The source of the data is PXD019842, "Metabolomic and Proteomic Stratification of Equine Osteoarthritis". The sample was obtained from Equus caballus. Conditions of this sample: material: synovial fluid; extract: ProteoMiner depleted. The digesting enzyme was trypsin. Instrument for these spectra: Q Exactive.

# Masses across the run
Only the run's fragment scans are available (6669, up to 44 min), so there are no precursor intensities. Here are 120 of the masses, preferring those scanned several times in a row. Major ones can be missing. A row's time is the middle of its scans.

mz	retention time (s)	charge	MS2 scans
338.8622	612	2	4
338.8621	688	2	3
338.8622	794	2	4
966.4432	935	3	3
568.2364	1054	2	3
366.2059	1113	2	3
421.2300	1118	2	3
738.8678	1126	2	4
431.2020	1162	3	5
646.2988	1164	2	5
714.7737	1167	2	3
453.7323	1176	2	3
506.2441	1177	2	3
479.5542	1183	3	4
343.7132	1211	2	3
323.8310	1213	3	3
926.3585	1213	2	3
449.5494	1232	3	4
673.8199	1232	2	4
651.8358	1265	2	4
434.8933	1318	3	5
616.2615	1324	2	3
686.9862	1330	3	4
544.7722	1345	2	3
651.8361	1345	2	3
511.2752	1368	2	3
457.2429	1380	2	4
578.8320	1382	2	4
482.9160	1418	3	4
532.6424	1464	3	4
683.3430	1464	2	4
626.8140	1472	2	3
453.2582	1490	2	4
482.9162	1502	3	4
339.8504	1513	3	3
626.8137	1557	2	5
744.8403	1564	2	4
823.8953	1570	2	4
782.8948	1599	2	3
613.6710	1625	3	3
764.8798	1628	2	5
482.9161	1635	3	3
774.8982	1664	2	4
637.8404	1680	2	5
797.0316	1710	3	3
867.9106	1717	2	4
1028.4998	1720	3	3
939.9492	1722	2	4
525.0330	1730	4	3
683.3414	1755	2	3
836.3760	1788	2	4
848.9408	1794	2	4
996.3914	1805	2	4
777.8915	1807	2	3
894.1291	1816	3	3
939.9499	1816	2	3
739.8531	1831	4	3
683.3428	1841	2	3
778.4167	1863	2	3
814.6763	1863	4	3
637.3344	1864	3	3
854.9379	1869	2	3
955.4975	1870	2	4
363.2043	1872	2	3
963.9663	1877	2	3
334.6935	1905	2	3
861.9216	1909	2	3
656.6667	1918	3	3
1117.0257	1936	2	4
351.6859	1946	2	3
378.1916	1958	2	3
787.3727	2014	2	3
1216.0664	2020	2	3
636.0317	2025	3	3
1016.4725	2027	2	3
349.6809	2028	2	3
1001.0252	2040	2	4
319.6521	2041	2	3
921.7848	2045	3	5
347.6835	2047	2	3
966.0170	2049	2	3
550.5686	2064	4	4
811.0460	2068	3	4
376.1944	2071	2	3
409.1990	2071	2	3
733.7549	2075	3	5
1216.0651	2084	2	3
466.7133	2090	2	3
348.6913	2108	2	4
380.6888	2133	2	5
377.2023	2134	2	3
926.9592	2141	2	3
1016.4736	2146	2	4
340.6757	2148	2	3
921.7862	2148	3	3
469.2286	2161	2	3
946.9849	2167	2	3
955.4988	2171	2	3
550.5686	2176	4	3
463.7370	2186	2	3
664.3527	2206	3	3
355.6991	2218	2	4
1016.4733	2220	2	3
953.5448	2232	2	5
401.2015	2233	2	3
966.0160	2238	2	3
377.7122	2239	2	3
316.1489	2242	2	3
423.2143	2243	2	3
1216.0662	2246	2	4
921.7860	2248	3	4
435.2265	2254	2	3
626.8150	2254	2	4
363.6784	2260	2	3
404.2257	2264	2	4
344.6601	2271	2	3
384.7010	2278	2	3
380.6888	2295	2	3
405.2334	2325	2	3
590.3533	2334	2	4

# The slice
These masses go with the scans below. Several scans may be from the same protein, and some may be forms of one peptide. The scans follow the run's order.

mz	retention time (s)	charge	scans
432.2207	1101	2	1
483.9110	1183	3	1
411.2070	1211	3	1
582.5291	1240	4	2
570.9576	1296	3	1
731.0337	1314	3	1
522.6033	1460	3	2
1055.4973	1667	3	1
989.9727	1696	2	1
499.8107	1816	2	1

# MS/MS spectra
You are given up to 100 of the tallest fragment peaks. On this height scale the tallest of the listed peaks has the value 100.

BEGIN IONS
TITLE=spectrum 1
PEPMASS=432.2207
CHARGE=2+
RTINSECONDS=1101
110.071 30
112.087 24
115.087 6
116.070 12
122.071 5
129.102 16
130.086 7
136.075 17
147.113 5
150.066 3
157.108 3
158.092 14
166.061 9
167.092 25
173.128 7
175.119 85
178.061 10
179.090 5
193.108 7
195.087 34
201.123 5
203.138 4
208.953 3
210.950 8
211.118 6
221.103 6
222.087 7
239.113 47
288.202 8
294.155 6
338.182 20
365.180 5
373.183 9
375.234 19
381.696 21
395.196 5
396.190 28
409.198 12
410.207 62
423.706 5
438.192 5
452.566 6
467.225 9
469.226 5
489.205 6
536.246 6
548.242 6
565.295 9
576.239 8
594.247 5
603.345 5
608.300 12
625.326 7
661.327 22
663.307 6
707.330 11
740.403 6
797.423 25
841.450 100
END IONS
Peak assignments: 175.119 [y(1) +R], 288.202 [y(2) +L], 375.234 [y(3) +S], 625.326 [y(5) +VE[+21.9819]], 381.696 [y(6) 2+ +H], 239.113 [b(2) +TH], 338.182 [b(3) +V], 489.205 [b(4) +E[+21.9819]], 576.239 [b(5) +S], 157.108 [y(1)-H2O], 158.092 [y(1)-NH3], 608.300 [y(5)-NH3], 373.183 [y(6)-NH3 2+], 221.103 [b(2)-H2O], 211.118 [a(2)], 548.242 [a(5)], 423.706 [precursor-NH3 2+], 110.071 [immonium H], 112.087 [immonium R-NH3]
Peptide: THVESLR plus a sodium ion in place of a proton (+21.982 Da), site not determined
Reliability: 90%
Not ruled out: nothing close
Source protein: Apolipoprotein A-I (APOA1, A0A9L0RR06)

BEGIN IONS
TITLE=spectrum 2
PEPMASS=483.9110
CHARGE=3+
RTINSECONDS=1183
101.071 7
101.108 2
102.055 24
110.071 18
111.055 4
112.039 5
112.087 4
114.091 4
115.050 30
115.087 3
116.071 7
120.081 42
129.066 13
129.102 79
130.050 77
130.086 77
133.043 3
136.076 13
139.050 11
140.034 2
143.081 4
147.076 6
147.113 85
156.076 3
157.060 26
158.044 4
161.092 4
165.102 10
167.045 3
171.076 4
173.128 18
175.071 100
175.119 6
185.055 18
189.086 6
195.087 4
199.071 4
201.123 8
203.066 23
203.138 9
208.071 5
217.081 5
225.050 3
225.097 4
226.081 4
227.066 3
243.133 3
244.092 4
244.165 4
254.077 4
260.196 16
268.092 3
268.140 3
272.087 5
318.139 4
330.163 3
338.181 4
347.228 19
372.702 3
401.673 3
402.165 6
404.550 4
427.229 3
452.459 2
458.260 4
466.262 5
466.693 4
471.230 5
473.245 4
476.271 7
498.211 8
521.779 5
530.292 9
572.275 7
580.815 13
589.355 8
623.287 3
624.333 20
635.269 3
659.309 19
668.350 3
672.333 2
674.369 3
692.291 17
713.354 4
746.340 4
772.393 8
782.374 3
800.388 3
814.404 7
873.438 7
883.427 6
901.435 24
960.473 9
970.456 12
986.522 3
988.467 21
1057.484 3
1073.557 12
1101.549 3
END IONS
Peak assignments: 147.113 [y(1) +K], 260.196 [y(2) +I], 347.228 [y(3) +S], 476.271 [y(4) +E], 589.355 [y(5) +L], 466.262 [y(8) 2+ +RAD], 530.292 [y(9) 2+ +Q], 580.815 [y(10) 2+ +T], 624.333 [y(11) 2+ +S], 203.066 [b(2) +DS], 746.340 [b(7)], 129.102 [y(1)-H2O], 130.086 [y(1)-NH3], 458.260 [y(4)-H2O], 521.779 [y(9)-NH3 2+], 185.055 [b(2)-H2O], 272.087 [b(3)-H2O], 175.071 [a(2)], 330.163 [LES internal], 471.230 [QRAD internal], 473.245 [STQR internal], 101.071 [immonium Q], 101.108 [immonium K], 102.055 [immonium E], 112.087 [immonium R-NH3]
Peptide: DSSTQRADLESIK
Reliability: 99%
Not ruled out: nothing close
Source protein: Myocilin (MYOC, F6QKR7)

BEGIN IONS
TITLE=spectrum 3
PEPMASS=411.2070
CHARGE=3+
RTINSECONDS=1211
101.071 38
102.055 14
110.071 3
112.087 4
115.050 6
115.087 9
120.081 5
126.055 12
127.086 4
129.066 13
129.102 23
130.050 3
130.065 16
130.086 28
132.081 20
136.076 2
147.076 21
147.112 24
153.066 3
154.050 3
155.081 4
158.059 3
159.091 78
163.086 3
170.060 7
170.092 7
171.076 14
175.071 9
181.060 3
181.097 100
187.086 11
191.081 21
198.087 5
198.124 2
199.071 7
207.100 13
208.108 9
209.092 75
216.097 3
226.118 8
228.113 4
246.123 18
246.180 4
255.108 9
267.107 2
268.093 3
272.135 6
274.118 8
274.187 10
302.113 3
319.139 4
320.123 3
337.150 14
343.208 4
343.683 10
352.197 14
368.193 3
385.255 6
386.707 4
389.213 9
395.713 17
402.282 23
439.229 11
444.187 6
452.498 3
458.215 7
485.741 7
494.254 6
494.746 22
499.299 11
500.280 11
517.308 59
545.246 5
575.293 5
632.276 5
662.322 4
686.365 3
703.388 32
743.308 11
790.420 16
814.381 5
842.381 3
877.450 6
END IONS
Peak assignments: 147.112 [y(1) +K], 246.180 [y(2) +V], 402.282 [y(3) +R], 517.308 [y(4) +D], 703.388 [y(5) +W], 352.197 [y(5) 2+], 790.420 [y(6) +S], 395.713 [y(6) 2+], 877.450 [y(7) +S], 439.229 [y(7) 2+], 368.193 [y(9) 3+ +PQ], 129.102 [y(1)-H2O], 130.086 [y(1)-NH3], 385.255 [y(3)-NH3], 499.299 [y(4)-H2O], 500.280 [y(4)-NH3], 686.365 [y(5)-NH3], 343.683 [y(5)-NH3 2+], 386.707 [y(6)-H2O 2+], 494.254 [y(8)-H2O 2+], 494.746 [y(8)-NH3 2+], 209.092 [b(2)-H2O], 337.150 [b(3)-H2O], 102.055 [a(1)], 147.076 [SS-CO internal], 175.071 [SS internal], 198.087 [QS-H2O internal], 198.124 [PQ-CO internal], 216.097 [QS internal], 226.118 [PQ internal], 246.123 [SW-CO internal], 272.135 [DR internal], 274.118 [SW internal], 302.113 [WD internal], 458.215 [WDR internal], 545.246 [SWDR internal], 101.071 [immonium Q], 112.087 [immonium R-NH3], 159.091 [immonium W]
Peptide: EPQSSWDRVK
Reliability: 99%
Not ruled out: nothing close
Source protein: Apolipoprotein A-I (APOA1, A0A9L0RR06)

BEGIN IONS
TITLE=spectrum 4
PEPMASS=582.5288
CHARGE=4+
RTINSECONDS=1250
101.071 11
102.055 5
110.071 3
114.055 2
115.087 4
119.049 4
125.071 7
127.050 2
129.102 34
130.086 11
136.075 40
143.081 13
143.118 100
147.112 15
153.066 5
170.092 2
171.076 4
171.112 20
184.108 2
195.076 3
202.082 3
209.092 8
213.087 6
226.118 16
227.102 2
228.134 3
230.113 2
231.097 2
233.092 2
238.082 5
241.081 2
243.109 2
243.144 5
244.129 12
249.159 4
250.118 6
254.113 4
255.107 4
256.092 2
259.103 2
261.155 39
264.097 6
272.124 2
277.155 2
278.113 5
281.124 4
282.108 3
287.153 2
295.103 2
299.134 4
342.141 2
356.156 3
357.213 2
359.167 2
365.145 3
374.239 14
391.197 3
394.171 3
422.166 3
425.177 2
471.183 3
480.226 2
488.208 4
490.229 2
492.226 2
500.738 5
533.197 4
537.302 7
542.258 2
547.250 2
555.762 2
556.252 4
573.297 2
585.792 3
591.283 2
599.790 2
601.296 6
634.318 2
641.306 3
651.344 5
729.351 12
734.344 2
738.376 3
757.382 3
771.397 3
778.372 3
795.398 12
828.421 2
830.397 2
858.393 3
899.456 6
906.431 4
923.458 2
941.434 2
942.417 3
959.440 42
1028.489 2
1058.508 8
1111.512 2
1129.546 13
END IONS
Peak assignments: -
Peptide: unknown

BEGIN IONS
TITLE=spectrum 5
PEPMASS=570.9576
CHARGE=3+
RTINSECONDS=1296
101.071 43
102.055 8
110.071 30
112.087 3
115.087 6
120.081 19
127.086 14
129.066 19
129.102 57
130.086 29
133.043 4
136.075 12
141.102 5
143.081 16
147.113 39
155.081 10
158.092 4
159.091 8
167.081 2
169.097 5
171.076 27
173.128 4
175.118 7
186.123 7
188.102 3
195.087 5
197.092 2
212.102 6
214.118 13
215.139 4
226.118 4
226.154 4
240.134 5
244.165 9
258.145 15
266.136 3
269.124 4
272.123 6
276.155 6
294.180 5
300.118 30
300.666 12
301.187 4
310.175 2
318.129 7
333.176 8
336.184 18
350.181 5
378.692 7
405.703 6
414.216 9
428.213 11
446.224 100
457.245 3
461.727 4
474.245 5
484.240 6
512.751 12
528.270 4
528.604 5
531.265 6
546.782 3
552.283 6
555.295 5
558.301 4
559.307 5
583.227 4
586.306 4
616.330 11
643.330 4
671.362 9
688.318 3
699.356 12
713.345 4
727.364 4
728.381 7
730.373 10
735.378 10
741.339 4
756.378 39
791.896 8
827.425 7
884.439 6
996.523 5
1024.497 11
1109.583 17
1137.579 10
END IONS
Peak assignments: 147.113 [y(1) +K], 276.155 [y(2) +E], 333.176 [y(3) +G], 446.224 [y(4) +P[+15.9949]], 559.307 [y(5) +L], 616.330 [y(6) +G], 730.373 [y(7) +N], 735.378 [y(15) 2+], 791.896 [y(16) 2+ +P[+15.9949]], 528.270 [y(16) 3+], 129.066 [b(2) +GA], 756.378 [b(8)], 378.692 [b(8) 2+], 414.216 [b(9) 2+ +A], 884.439 [b(10) +G], 129.102 [y(1)-H2O], 130.086 [y(1)-NH3], 258.145 [y(2)-H2O], 428.213 [y(4)-H2O], 713.345 [y(7)-NH3], 101.071 [a(2)], 214.118 [a(3)], 728.381 [a(8)], 127.086 [GP-CO internal], 141.102 [PA-CO internal], 143.081 [P[+15.9949]G-CO internal], 155.081 [GP internal], 169.097 [PA internal], 171.076 [P[+15.9949]G internal], 212.102 [PN internal], 226.118 [GPA internal], 269.124 [GPN internal], 300.118 [P[+15.9949]GE internal], 474.245 [P[+15.9949]GFR internal], 531.265 [P[+15.9949]GFRG internal], 102.055 [immonium E], 112.087 [immonium R-NH3], 120.081 [immonium F], 528.604 [y(16) 3+ 13C]
Peptide: GAP[+15.9949]GFRGPAGPNGLP[+15.9949]GEK
Reliability: 45%
Not ruled out: GAPGFRGP[+15.9949]AGPNGLP[+15.9949]GEK (prob. 45%)
Source protein: Collagen type III alpha 1 chain (COL3A1, A0A9L0T3T3)

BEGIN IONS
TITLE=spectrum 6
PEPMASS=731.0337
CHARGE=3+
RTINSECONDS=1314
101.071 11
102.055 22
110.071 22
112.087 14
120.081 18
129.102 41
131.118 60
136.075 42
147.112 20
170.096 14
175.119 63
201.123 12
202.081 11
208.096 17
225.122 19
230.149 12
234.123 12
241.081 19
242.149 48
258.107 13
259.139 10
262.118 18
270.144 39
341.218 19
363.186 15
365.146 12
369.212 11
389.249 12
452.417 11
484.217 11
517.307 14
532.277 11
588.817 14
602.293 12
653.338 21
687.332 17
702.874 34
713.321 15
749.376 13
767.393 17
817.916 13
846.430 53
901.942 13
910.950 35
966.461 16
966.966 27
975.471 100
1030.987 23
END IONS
Peak assignments: 175.119 [y(1) +R], 389.249 [y(3) +IT], 749.376 [y(7)], 532.277 [y(10) 2+ +TGR], 588.817 [y(11) 2+ +L], 653.338 [y(12) 2+ +E], 702.874 [y(13) 2+ +V], 767.393 [y(14) 2+ +E], 817.916 [y(15) 2+ +T], 846.430 [y(16) 2+ +G], 910.950 [y(17) 2+ +E], 975.471 [y(18) 2+ +E], 242.149 [b(2) +IQ], 259.139 [y(2)-NH3], 901.942 [y(17)-H2O 2+], 966.461 [y(18)-H2O 2+], 966.966 [y(18)-NH3 2+], 1030.987 [y(19)-NH3 2+], 225.122 [b(2)-NH3], 258.107 [QE internal], 101.071 [immonium Q], 102.055 [immonium E], 112.087 [immonium R-NH3]
Peptide: IQEEGTEVELTGRGSSEITR
Reliability: 99%
Not ruled out: nothing close
Source protein: Alpha-2-macroglobulin (A2M, F6RI47)

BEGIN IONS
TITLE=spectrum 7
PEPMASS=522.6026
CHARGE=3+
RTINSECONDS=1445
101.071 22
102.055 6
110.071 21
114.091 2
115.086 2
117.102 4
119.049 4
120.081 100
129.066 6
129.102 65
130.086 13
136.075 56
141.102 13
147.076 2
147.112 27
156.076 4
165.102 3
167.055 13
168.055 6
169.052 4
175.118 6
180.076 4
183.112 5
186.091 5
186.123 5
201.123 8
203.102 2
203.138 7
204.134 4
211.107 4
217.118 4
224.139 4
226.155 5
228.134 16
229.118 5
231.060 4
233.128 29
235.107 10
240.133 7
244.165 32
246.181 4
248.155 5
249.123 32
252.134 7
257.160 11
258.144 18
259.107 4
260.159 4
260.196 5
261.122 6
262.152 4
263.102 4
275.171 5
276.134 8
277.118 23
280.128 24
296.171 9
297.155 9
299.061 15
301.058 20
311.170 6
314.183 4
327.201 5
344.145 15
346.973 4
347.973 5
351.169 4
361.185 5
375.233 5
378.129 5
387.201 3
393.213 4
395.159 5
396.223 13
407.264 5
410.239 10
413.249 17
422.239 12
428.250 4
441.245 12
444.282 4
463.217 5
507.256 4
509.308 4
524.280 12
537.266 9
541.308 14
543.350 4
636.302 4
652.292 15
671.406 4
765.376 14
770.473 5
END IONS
Peak assignments: 147.112 [y(1) +K], 275.171 [y(2) +Q], 422.239 [y(3) +F], 537.266 [y(4) +D], 652.292 [y(5) +D], 765.376 [y(6) +L], 314.183 [b(2) +[+57.0215]-QK], 413.249 [b(3) +V], 541.308 [b(4) +Q], 129.102 [y(1)-H2O], 130.086 [y(1)-NH3], 257.160 [y(2)-H2O], 258.144 [y(2)-NH3], 296.171 [b(2)-H2O], 297.155 [b(2)-NH3], 396.223 [b(3)-NH3], 524.280 [b(4)-NH3], 262.152 [b(4)-H2O 2+], 311.170 [b(5)-NH3 2+], 344.145 [LDD internal], 378.129 [DDF internal], 101.071 [immonium Q], 120.081 [immonium F], 136.075 [immonium Y]
Peptide: [+57.0215]-QKVQPYLDDFQK
Reliability: 70%
Not ruled out: none of these (prob. 30%)
Source protein: Apolipoprotein A-I (APOA1, A0A9L0RR06), if the peptide is right

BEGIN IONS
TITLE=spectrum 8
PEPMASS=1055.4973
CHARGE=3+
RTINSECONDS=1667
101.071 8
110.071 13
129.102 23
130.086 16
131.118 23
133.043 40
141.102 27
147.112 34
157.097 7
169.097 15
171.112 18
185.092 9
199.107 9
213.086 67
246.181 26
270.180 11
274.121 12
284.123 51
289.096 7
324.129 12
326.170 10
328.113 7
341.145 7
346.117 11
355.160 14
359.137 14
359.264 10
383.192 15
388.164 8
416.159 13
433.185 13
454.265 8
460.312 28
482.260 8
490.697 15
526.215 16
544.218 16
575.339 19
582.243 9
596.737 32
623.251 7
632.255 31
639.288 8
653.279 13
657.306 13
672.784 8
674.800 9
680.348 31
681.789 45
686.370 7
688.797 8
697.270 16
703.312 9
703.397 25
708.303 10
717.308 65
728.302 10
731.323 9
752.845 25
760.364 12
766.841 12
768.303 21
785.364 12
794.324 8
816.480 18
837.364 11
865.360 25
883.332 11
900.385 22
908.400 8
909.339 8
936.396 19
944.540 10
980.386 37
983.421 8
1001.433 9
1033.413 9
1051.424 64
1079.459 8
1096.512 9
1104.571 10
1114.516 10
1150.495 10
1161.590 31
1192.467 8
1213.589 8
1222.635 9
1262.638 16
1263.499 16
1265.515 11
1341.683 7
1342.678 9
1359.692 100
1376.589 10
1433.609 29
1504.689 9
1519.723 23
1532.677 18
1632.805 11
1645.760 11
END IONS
Peak assignments: 147.112 [y(1) +K], 246.181 [y(2) +V], 359.264 [y(3) +L], 460.312 [y(4) +T], 575.339 [y(5) +D], 703.397 [y(6) +Q], 816.480 [y(7) +L], 944.540 [y(8) +Q], 1104.571 [y(9) +C[+57.0215]], 1161.590 [y(10) +G], 1262.638 [y(11) +T], 1359.692 [y(12) +P], 680.348 [y(12) 2+], 1519.723 [y(13) +C[+57.0215]], 760.364 [y(13) 2+], 1632.805 [y(14) +L], 169.097 [b(2) +AP], 284.123 [b(3) +D], 355.160 [b(4) +A], 728.302 [b(8)], 865.360 [b(9) +H], 433.185 [b(9) 2+], 936.396 [b(10) +A], 1051.424 [b(11) +D], 526.215 [b(11) 2+], 1263.499 [b(13) +PD], 632.255 [b(13) 2+], 1376.589 [b(14) +L], 688.797 [b(14) 2+], 1433.609 [b(15) +G], 717.308 [b(15) 2+], 1532.677 [b(16) +V], 766.841 [b(16) 2+], 1645.760 [b(17) +L], 129.102 [y(1)-H2O], 130.086 [y(1)-NH3], 686.370 [y(6)-NH3], 1341.683 [y(12)-H2O], 1033.413 [b(11)-H2O], 623.251 [b(13)-H2O 2+], 708.303 [b(15)-H2O 2+], 141.102 [a(2)], 837.364 [a(9)], 908.400 [a(10)], 1504.689 [a(16)], 157.097 [GV internal], 171.112 [LG internal], 185.092 [PD-CO internal], 199.107 [PT internal], 213.086 [PD internal], 270.180 [LGV internal], 274.121 [LC[+57.0215] internal], 289.096 [C[+57.0215]Q internal], 324.129 [HAD internal], 326.170 [PDL internal], 328.113 [DPD internal], 341.145 [PDAG internal], 346.117 [GC[+57.0215]Q internal], 359.137 [C[+57.0215]PT internal], 383.192 [PDLG internal], 416.159 [C[+57.0215]PTG internal], 482.260 [PDLGV internal], 544.218 [PTGC[+57.0215]Q internal], 101.071 [immonium Q], 110.071 [immonium H], 133.043 [immonium C(cam)], 1342.678 [y(12)-H2O 13C]
Peptide: APDAGGC[+57.0215]VHADPDLGVLC[+57.0215]PTGC[+57.0215]QLQDTLVK
Reliability: 99%
Not ruled out: nothing close
Source protein: Fibrinogen beta chain (FGB, F6PH38)

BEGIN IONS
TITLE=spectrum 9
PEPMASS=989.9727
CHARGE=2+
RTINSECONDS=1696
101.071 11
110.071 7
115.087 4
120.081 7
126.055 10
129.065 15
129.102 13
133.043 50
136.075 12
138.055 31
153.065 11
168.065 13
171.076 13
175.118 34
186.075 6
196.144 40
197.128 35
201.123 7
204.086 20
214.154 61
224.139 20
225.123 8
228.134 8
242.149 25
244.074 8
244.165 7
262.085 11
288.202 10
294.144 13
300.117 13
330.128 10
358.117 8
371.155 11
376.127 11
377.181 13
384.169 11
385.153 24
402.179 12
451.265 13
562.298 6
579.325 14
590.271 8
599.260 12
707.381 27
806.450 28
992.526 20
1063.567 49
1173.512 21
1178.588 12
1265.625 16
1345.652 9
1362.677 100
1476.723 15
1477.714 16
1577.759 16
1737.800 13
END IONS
Peak assignments: 175.118 [y(1) +R], 288.202 [y(2) +I], 451.265 [y(3) +Y], 579.325 [y(4) +Q], 707.381 [y(5) +Q], 806.450 [y(6) +V], 992.526 [y(7) +W], 1063.567 [y(8) +A], 1178.588 [y(9) +D], 1265.625 [y(10) +S], 1362.677 [y(11) +P], 1476.723 [y(12) +N], 1577.759 [y(13) +T], 1737.800 [y(14) +C[+57.0215]], 242.149 [b(2) +QI], 402.179 [b(3) +C[+57.0215]], 562.298 [y(4)-NH3], 1345.652 [y(11)-NH3], 224.139 [b(2)-H2O], 225.123 [b(2)-NH3], 384.169 [b(3)-H2O], 385.153 [b(3)-NH3], 599.260 [b(5)-H2O], 101.071 [a(1)], 214.154 [a(2)], 228.134 [VQ internal], 244.074 [C[+57.0215]T-H2O internal], 262.085 [C[+57.0215]T internal], 300.117 [PSD internal], 358.117 [C[+57.0215]TN-H2O internal], 371.155 [PSDA internal], 376.127 [C[+57.0215]TN internal], 133.043 [immonium C(cam)], 136.075 [immonium Y], 1477.714 [y(12) 13C]
Peptide: QIC[+57.0215]TNPSDAWVQQYIR
Reliability: 99%
Not ruled out: nothing close
Source protein: C-C motif chemokine (F6RLX6)

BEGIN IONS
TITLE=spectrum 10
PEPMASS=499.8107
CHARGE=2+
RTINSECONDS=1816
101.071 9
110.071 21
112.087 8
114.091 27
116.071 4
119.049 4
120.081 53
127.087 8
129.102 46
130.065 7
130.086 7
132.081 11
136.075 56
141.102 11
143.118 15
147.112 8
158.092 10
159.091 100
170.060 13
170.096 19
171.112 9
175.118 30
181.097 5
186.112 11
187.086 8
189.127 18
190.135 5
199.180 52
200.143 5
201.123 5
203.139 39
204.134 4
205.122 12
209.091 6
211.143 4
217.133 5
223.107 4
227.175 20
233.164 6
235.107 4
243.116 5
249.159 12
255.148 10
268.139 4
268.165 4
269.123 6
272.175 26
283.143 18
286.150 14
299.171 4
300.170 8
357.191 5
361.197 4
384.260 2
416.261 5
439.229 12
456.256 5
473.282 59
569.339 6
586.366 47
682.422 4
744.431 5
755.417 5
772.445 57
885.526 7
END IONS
Peak assignments: 175.118 [y(1) +R], 416.261 [y(3) +LQ], 473.282 [y(4) +G], 586.366 [y(5) +I], 772.445 [y(6) +W], 885.526 [y(7) +L], 227.175 [b(2) +LL], 158.092 [y(1)-NH3], 286.150 [y(2)-NH3], 456.256 [y(4)-NH3], 569.339 [y(5)-NH3], 755.417 [y(6)-NH3], 199.180 [a(2)], 143.118 [IG-CO internal], 171.112 [IG internal], 272.175 [LW-CO internal], 299.171 [GLQ internal], 300.170 [LW internal], 357.191 [WIG internal], 101.071 [immonium Q], 112.087 [immonium R-NH3], 159.091 [immonium W]
Peptide: LLWIGLQR
Reliability: 99%
Not ruled out: nothing close
Source protein: Endosialin (CD248, A0A3Q2HA78)

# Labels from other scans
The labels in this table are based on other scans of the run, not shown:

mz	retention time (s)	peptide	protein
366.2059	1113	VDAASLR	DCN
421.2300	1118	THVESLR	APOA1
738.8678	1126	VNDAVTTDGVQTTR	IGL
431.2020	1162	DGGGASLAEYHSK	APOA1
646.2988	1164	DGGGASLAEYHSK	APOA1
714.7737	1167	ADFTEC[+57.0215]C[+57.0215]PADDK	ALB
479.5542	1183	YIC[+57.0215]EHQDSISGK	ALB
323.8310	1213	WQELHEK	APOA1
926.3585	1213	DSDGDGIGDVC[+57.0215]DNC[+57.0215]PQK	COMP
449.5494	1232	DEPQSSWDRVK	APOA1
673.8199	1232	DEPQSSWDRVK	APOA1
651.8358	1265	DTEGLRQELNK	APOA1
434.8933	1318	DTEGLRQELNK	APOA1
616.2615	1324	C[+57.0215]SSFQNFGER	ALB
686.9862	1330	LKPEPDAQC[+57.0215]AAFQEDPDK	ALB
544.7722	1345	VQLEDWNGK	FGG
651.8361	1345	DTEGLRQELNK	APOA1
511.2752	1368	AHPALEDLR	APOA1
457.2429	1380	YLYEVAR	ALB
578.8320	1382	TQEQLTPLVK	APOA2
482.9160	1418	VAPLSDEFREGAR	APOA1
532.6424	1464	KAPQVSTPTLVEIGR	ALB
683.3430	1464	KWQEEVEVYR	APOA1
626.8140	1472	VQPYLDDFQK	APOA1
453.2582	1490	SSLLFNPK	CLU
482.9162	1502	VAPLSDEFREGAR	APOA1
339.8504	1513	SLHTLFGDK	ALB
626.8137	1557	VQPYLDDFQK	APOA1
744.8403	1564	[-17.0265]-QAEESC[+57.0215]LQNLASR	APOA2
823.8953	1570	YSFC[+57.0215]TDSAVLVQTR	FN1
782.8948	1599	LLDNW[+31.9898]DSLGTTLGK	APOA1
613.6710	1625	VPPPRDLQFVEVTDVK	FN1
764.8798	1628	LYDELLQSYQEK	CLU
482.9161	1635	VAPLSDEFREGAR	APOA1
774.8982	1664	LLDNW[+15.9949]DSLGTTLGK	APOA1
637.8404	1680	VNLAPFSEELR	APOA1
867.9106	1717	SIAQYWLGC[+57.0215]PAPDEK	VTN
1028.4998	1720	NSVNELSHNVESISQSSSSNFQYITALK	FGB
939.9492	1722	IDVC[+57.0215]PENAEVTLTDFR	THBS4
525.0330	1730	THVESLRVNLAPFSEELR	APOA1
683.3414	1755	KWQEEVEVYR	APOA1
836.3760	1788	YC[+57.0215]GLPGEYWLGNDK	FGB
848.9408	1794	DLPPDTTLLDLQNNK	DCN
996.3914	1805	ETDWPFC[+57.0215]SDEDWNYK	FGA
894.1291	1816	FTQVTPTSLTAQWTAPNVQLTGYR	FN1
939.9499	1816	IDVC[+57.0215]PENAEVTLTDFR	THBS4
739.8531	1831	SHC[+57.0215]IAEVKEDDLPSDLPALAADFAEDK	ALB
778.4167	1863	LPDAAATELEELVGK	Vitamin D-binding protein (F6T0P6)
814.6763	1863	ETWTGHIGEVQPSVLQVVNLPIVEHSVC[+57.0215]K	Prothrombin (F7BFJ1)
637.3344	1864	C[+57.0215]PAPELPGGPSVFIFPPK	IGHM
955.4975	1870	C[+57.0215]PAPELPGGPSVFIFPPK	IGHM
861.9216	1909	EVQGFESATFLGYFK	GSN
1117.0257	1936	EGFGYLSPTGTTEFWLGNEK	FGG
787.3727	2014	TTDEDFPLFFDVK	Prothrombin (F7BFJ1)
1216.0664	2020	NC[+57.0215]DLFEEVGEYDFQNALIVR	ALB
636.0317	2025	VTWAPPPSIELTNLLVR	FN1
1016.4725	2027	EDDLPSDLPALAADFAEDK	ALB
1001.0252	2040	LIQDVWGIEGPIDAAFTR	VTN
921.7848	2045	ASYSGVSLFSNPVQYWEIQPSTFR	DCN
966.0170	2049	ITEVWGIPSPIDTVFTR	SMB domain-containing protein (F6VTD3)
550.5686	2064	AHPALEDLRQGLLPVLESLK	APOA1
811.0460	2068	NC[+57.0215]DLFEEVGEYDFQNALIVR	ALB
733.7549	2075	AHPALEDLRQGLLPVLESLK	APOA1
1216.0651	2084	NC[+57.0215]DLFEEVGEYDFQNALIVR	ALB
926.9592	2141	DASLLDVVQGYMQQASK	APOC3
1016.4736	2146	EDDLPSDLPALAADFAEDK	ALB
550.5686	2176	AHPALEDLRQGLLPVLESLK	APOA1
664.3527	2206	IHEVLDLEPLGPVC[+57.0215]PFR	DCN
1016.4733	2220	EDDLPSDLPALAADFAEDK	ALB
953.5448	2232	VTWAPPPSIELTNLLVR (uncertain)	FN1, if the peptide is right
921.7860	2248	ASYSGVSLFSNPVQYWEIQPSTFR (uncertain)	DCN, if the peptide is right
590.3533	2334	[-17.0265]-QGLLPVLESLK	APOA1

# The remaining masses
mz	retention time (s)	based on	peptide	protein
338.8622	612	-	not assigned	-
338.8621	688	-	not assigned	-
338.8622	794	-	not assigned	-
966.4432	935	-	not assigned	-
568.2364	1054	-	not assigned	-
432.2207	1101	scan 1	THVESLR, carrying a sodium ion in place of a proton (+21.982 Da) at an undetermined site	APOA1
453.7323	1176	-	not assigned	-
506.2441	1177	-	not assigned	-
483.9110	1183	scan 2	DSSTQRADLESIK	MYOC
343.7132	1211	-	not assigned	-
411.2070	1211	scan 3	EPQSSWDRVK	APOA1
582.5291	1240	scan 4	not assigned	-
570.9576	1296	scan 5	GAP[+15.9949]GFRGPAGPNGLP[+15.9949]GEK (site uncertain)	COL3A1
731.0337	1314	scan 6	IQEEGTEVELTGRGSSEITR	A2M
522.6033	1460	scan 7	[+57.0215]-QKVQPYLDDFQK (uncertain)	APOA1, if the peptide is right
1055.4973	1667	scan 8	APDAGGC[+57.0215]VHADPDLGVLC[+57.0215]PTGC[+57.0215]QLQDTLVK	FGB
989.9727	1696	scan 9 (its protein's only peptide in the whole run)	QIC[+57.0215]TNPSDAWVQQYIR	C-C motif chemokine (F6RLX6) (rests on one peptide)
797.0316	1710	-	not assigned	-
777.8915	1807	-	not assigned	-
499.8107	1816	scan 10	LLWIGLQR	CD248
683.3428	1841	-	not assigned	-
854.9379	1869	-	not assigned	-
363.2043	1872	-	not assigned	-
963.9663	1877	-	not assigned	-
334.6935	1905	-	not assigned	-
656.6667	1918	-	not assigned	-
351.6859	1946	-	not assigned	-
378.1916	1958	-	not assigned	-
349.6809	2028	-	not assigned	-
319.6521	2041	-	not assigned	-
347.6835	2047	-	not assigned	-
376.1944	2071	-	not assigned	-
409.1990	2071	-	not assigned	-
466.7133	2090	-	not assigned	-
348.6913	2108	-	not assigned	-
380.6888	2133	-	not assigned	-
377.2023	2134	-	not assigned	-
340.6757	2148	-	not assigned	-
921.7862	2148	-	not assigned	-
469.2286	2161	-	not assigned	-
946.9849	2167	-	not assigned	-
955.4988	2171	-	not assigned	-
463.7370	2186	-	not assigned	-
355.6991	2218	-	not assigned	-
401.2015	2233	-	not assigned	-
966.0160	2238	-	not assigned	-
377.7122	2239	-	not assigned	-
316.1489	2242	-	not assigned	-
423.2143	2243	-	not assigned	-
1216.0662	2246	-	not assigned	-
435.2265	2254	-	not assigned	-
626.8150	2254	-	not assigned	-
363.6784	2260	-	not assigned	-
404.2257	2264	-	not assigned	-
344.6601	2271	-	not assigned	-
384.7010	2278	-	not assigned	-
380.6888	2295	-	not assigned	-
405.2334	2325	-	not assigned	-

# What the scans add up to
- Scans 1 and 3: 2 peptides of Apolipoprotein A-I (APOA1, A0A9L0RR06). These scans cover residues 26-35 and 162-168 of its 251 residues. Scan 7 may belong here too.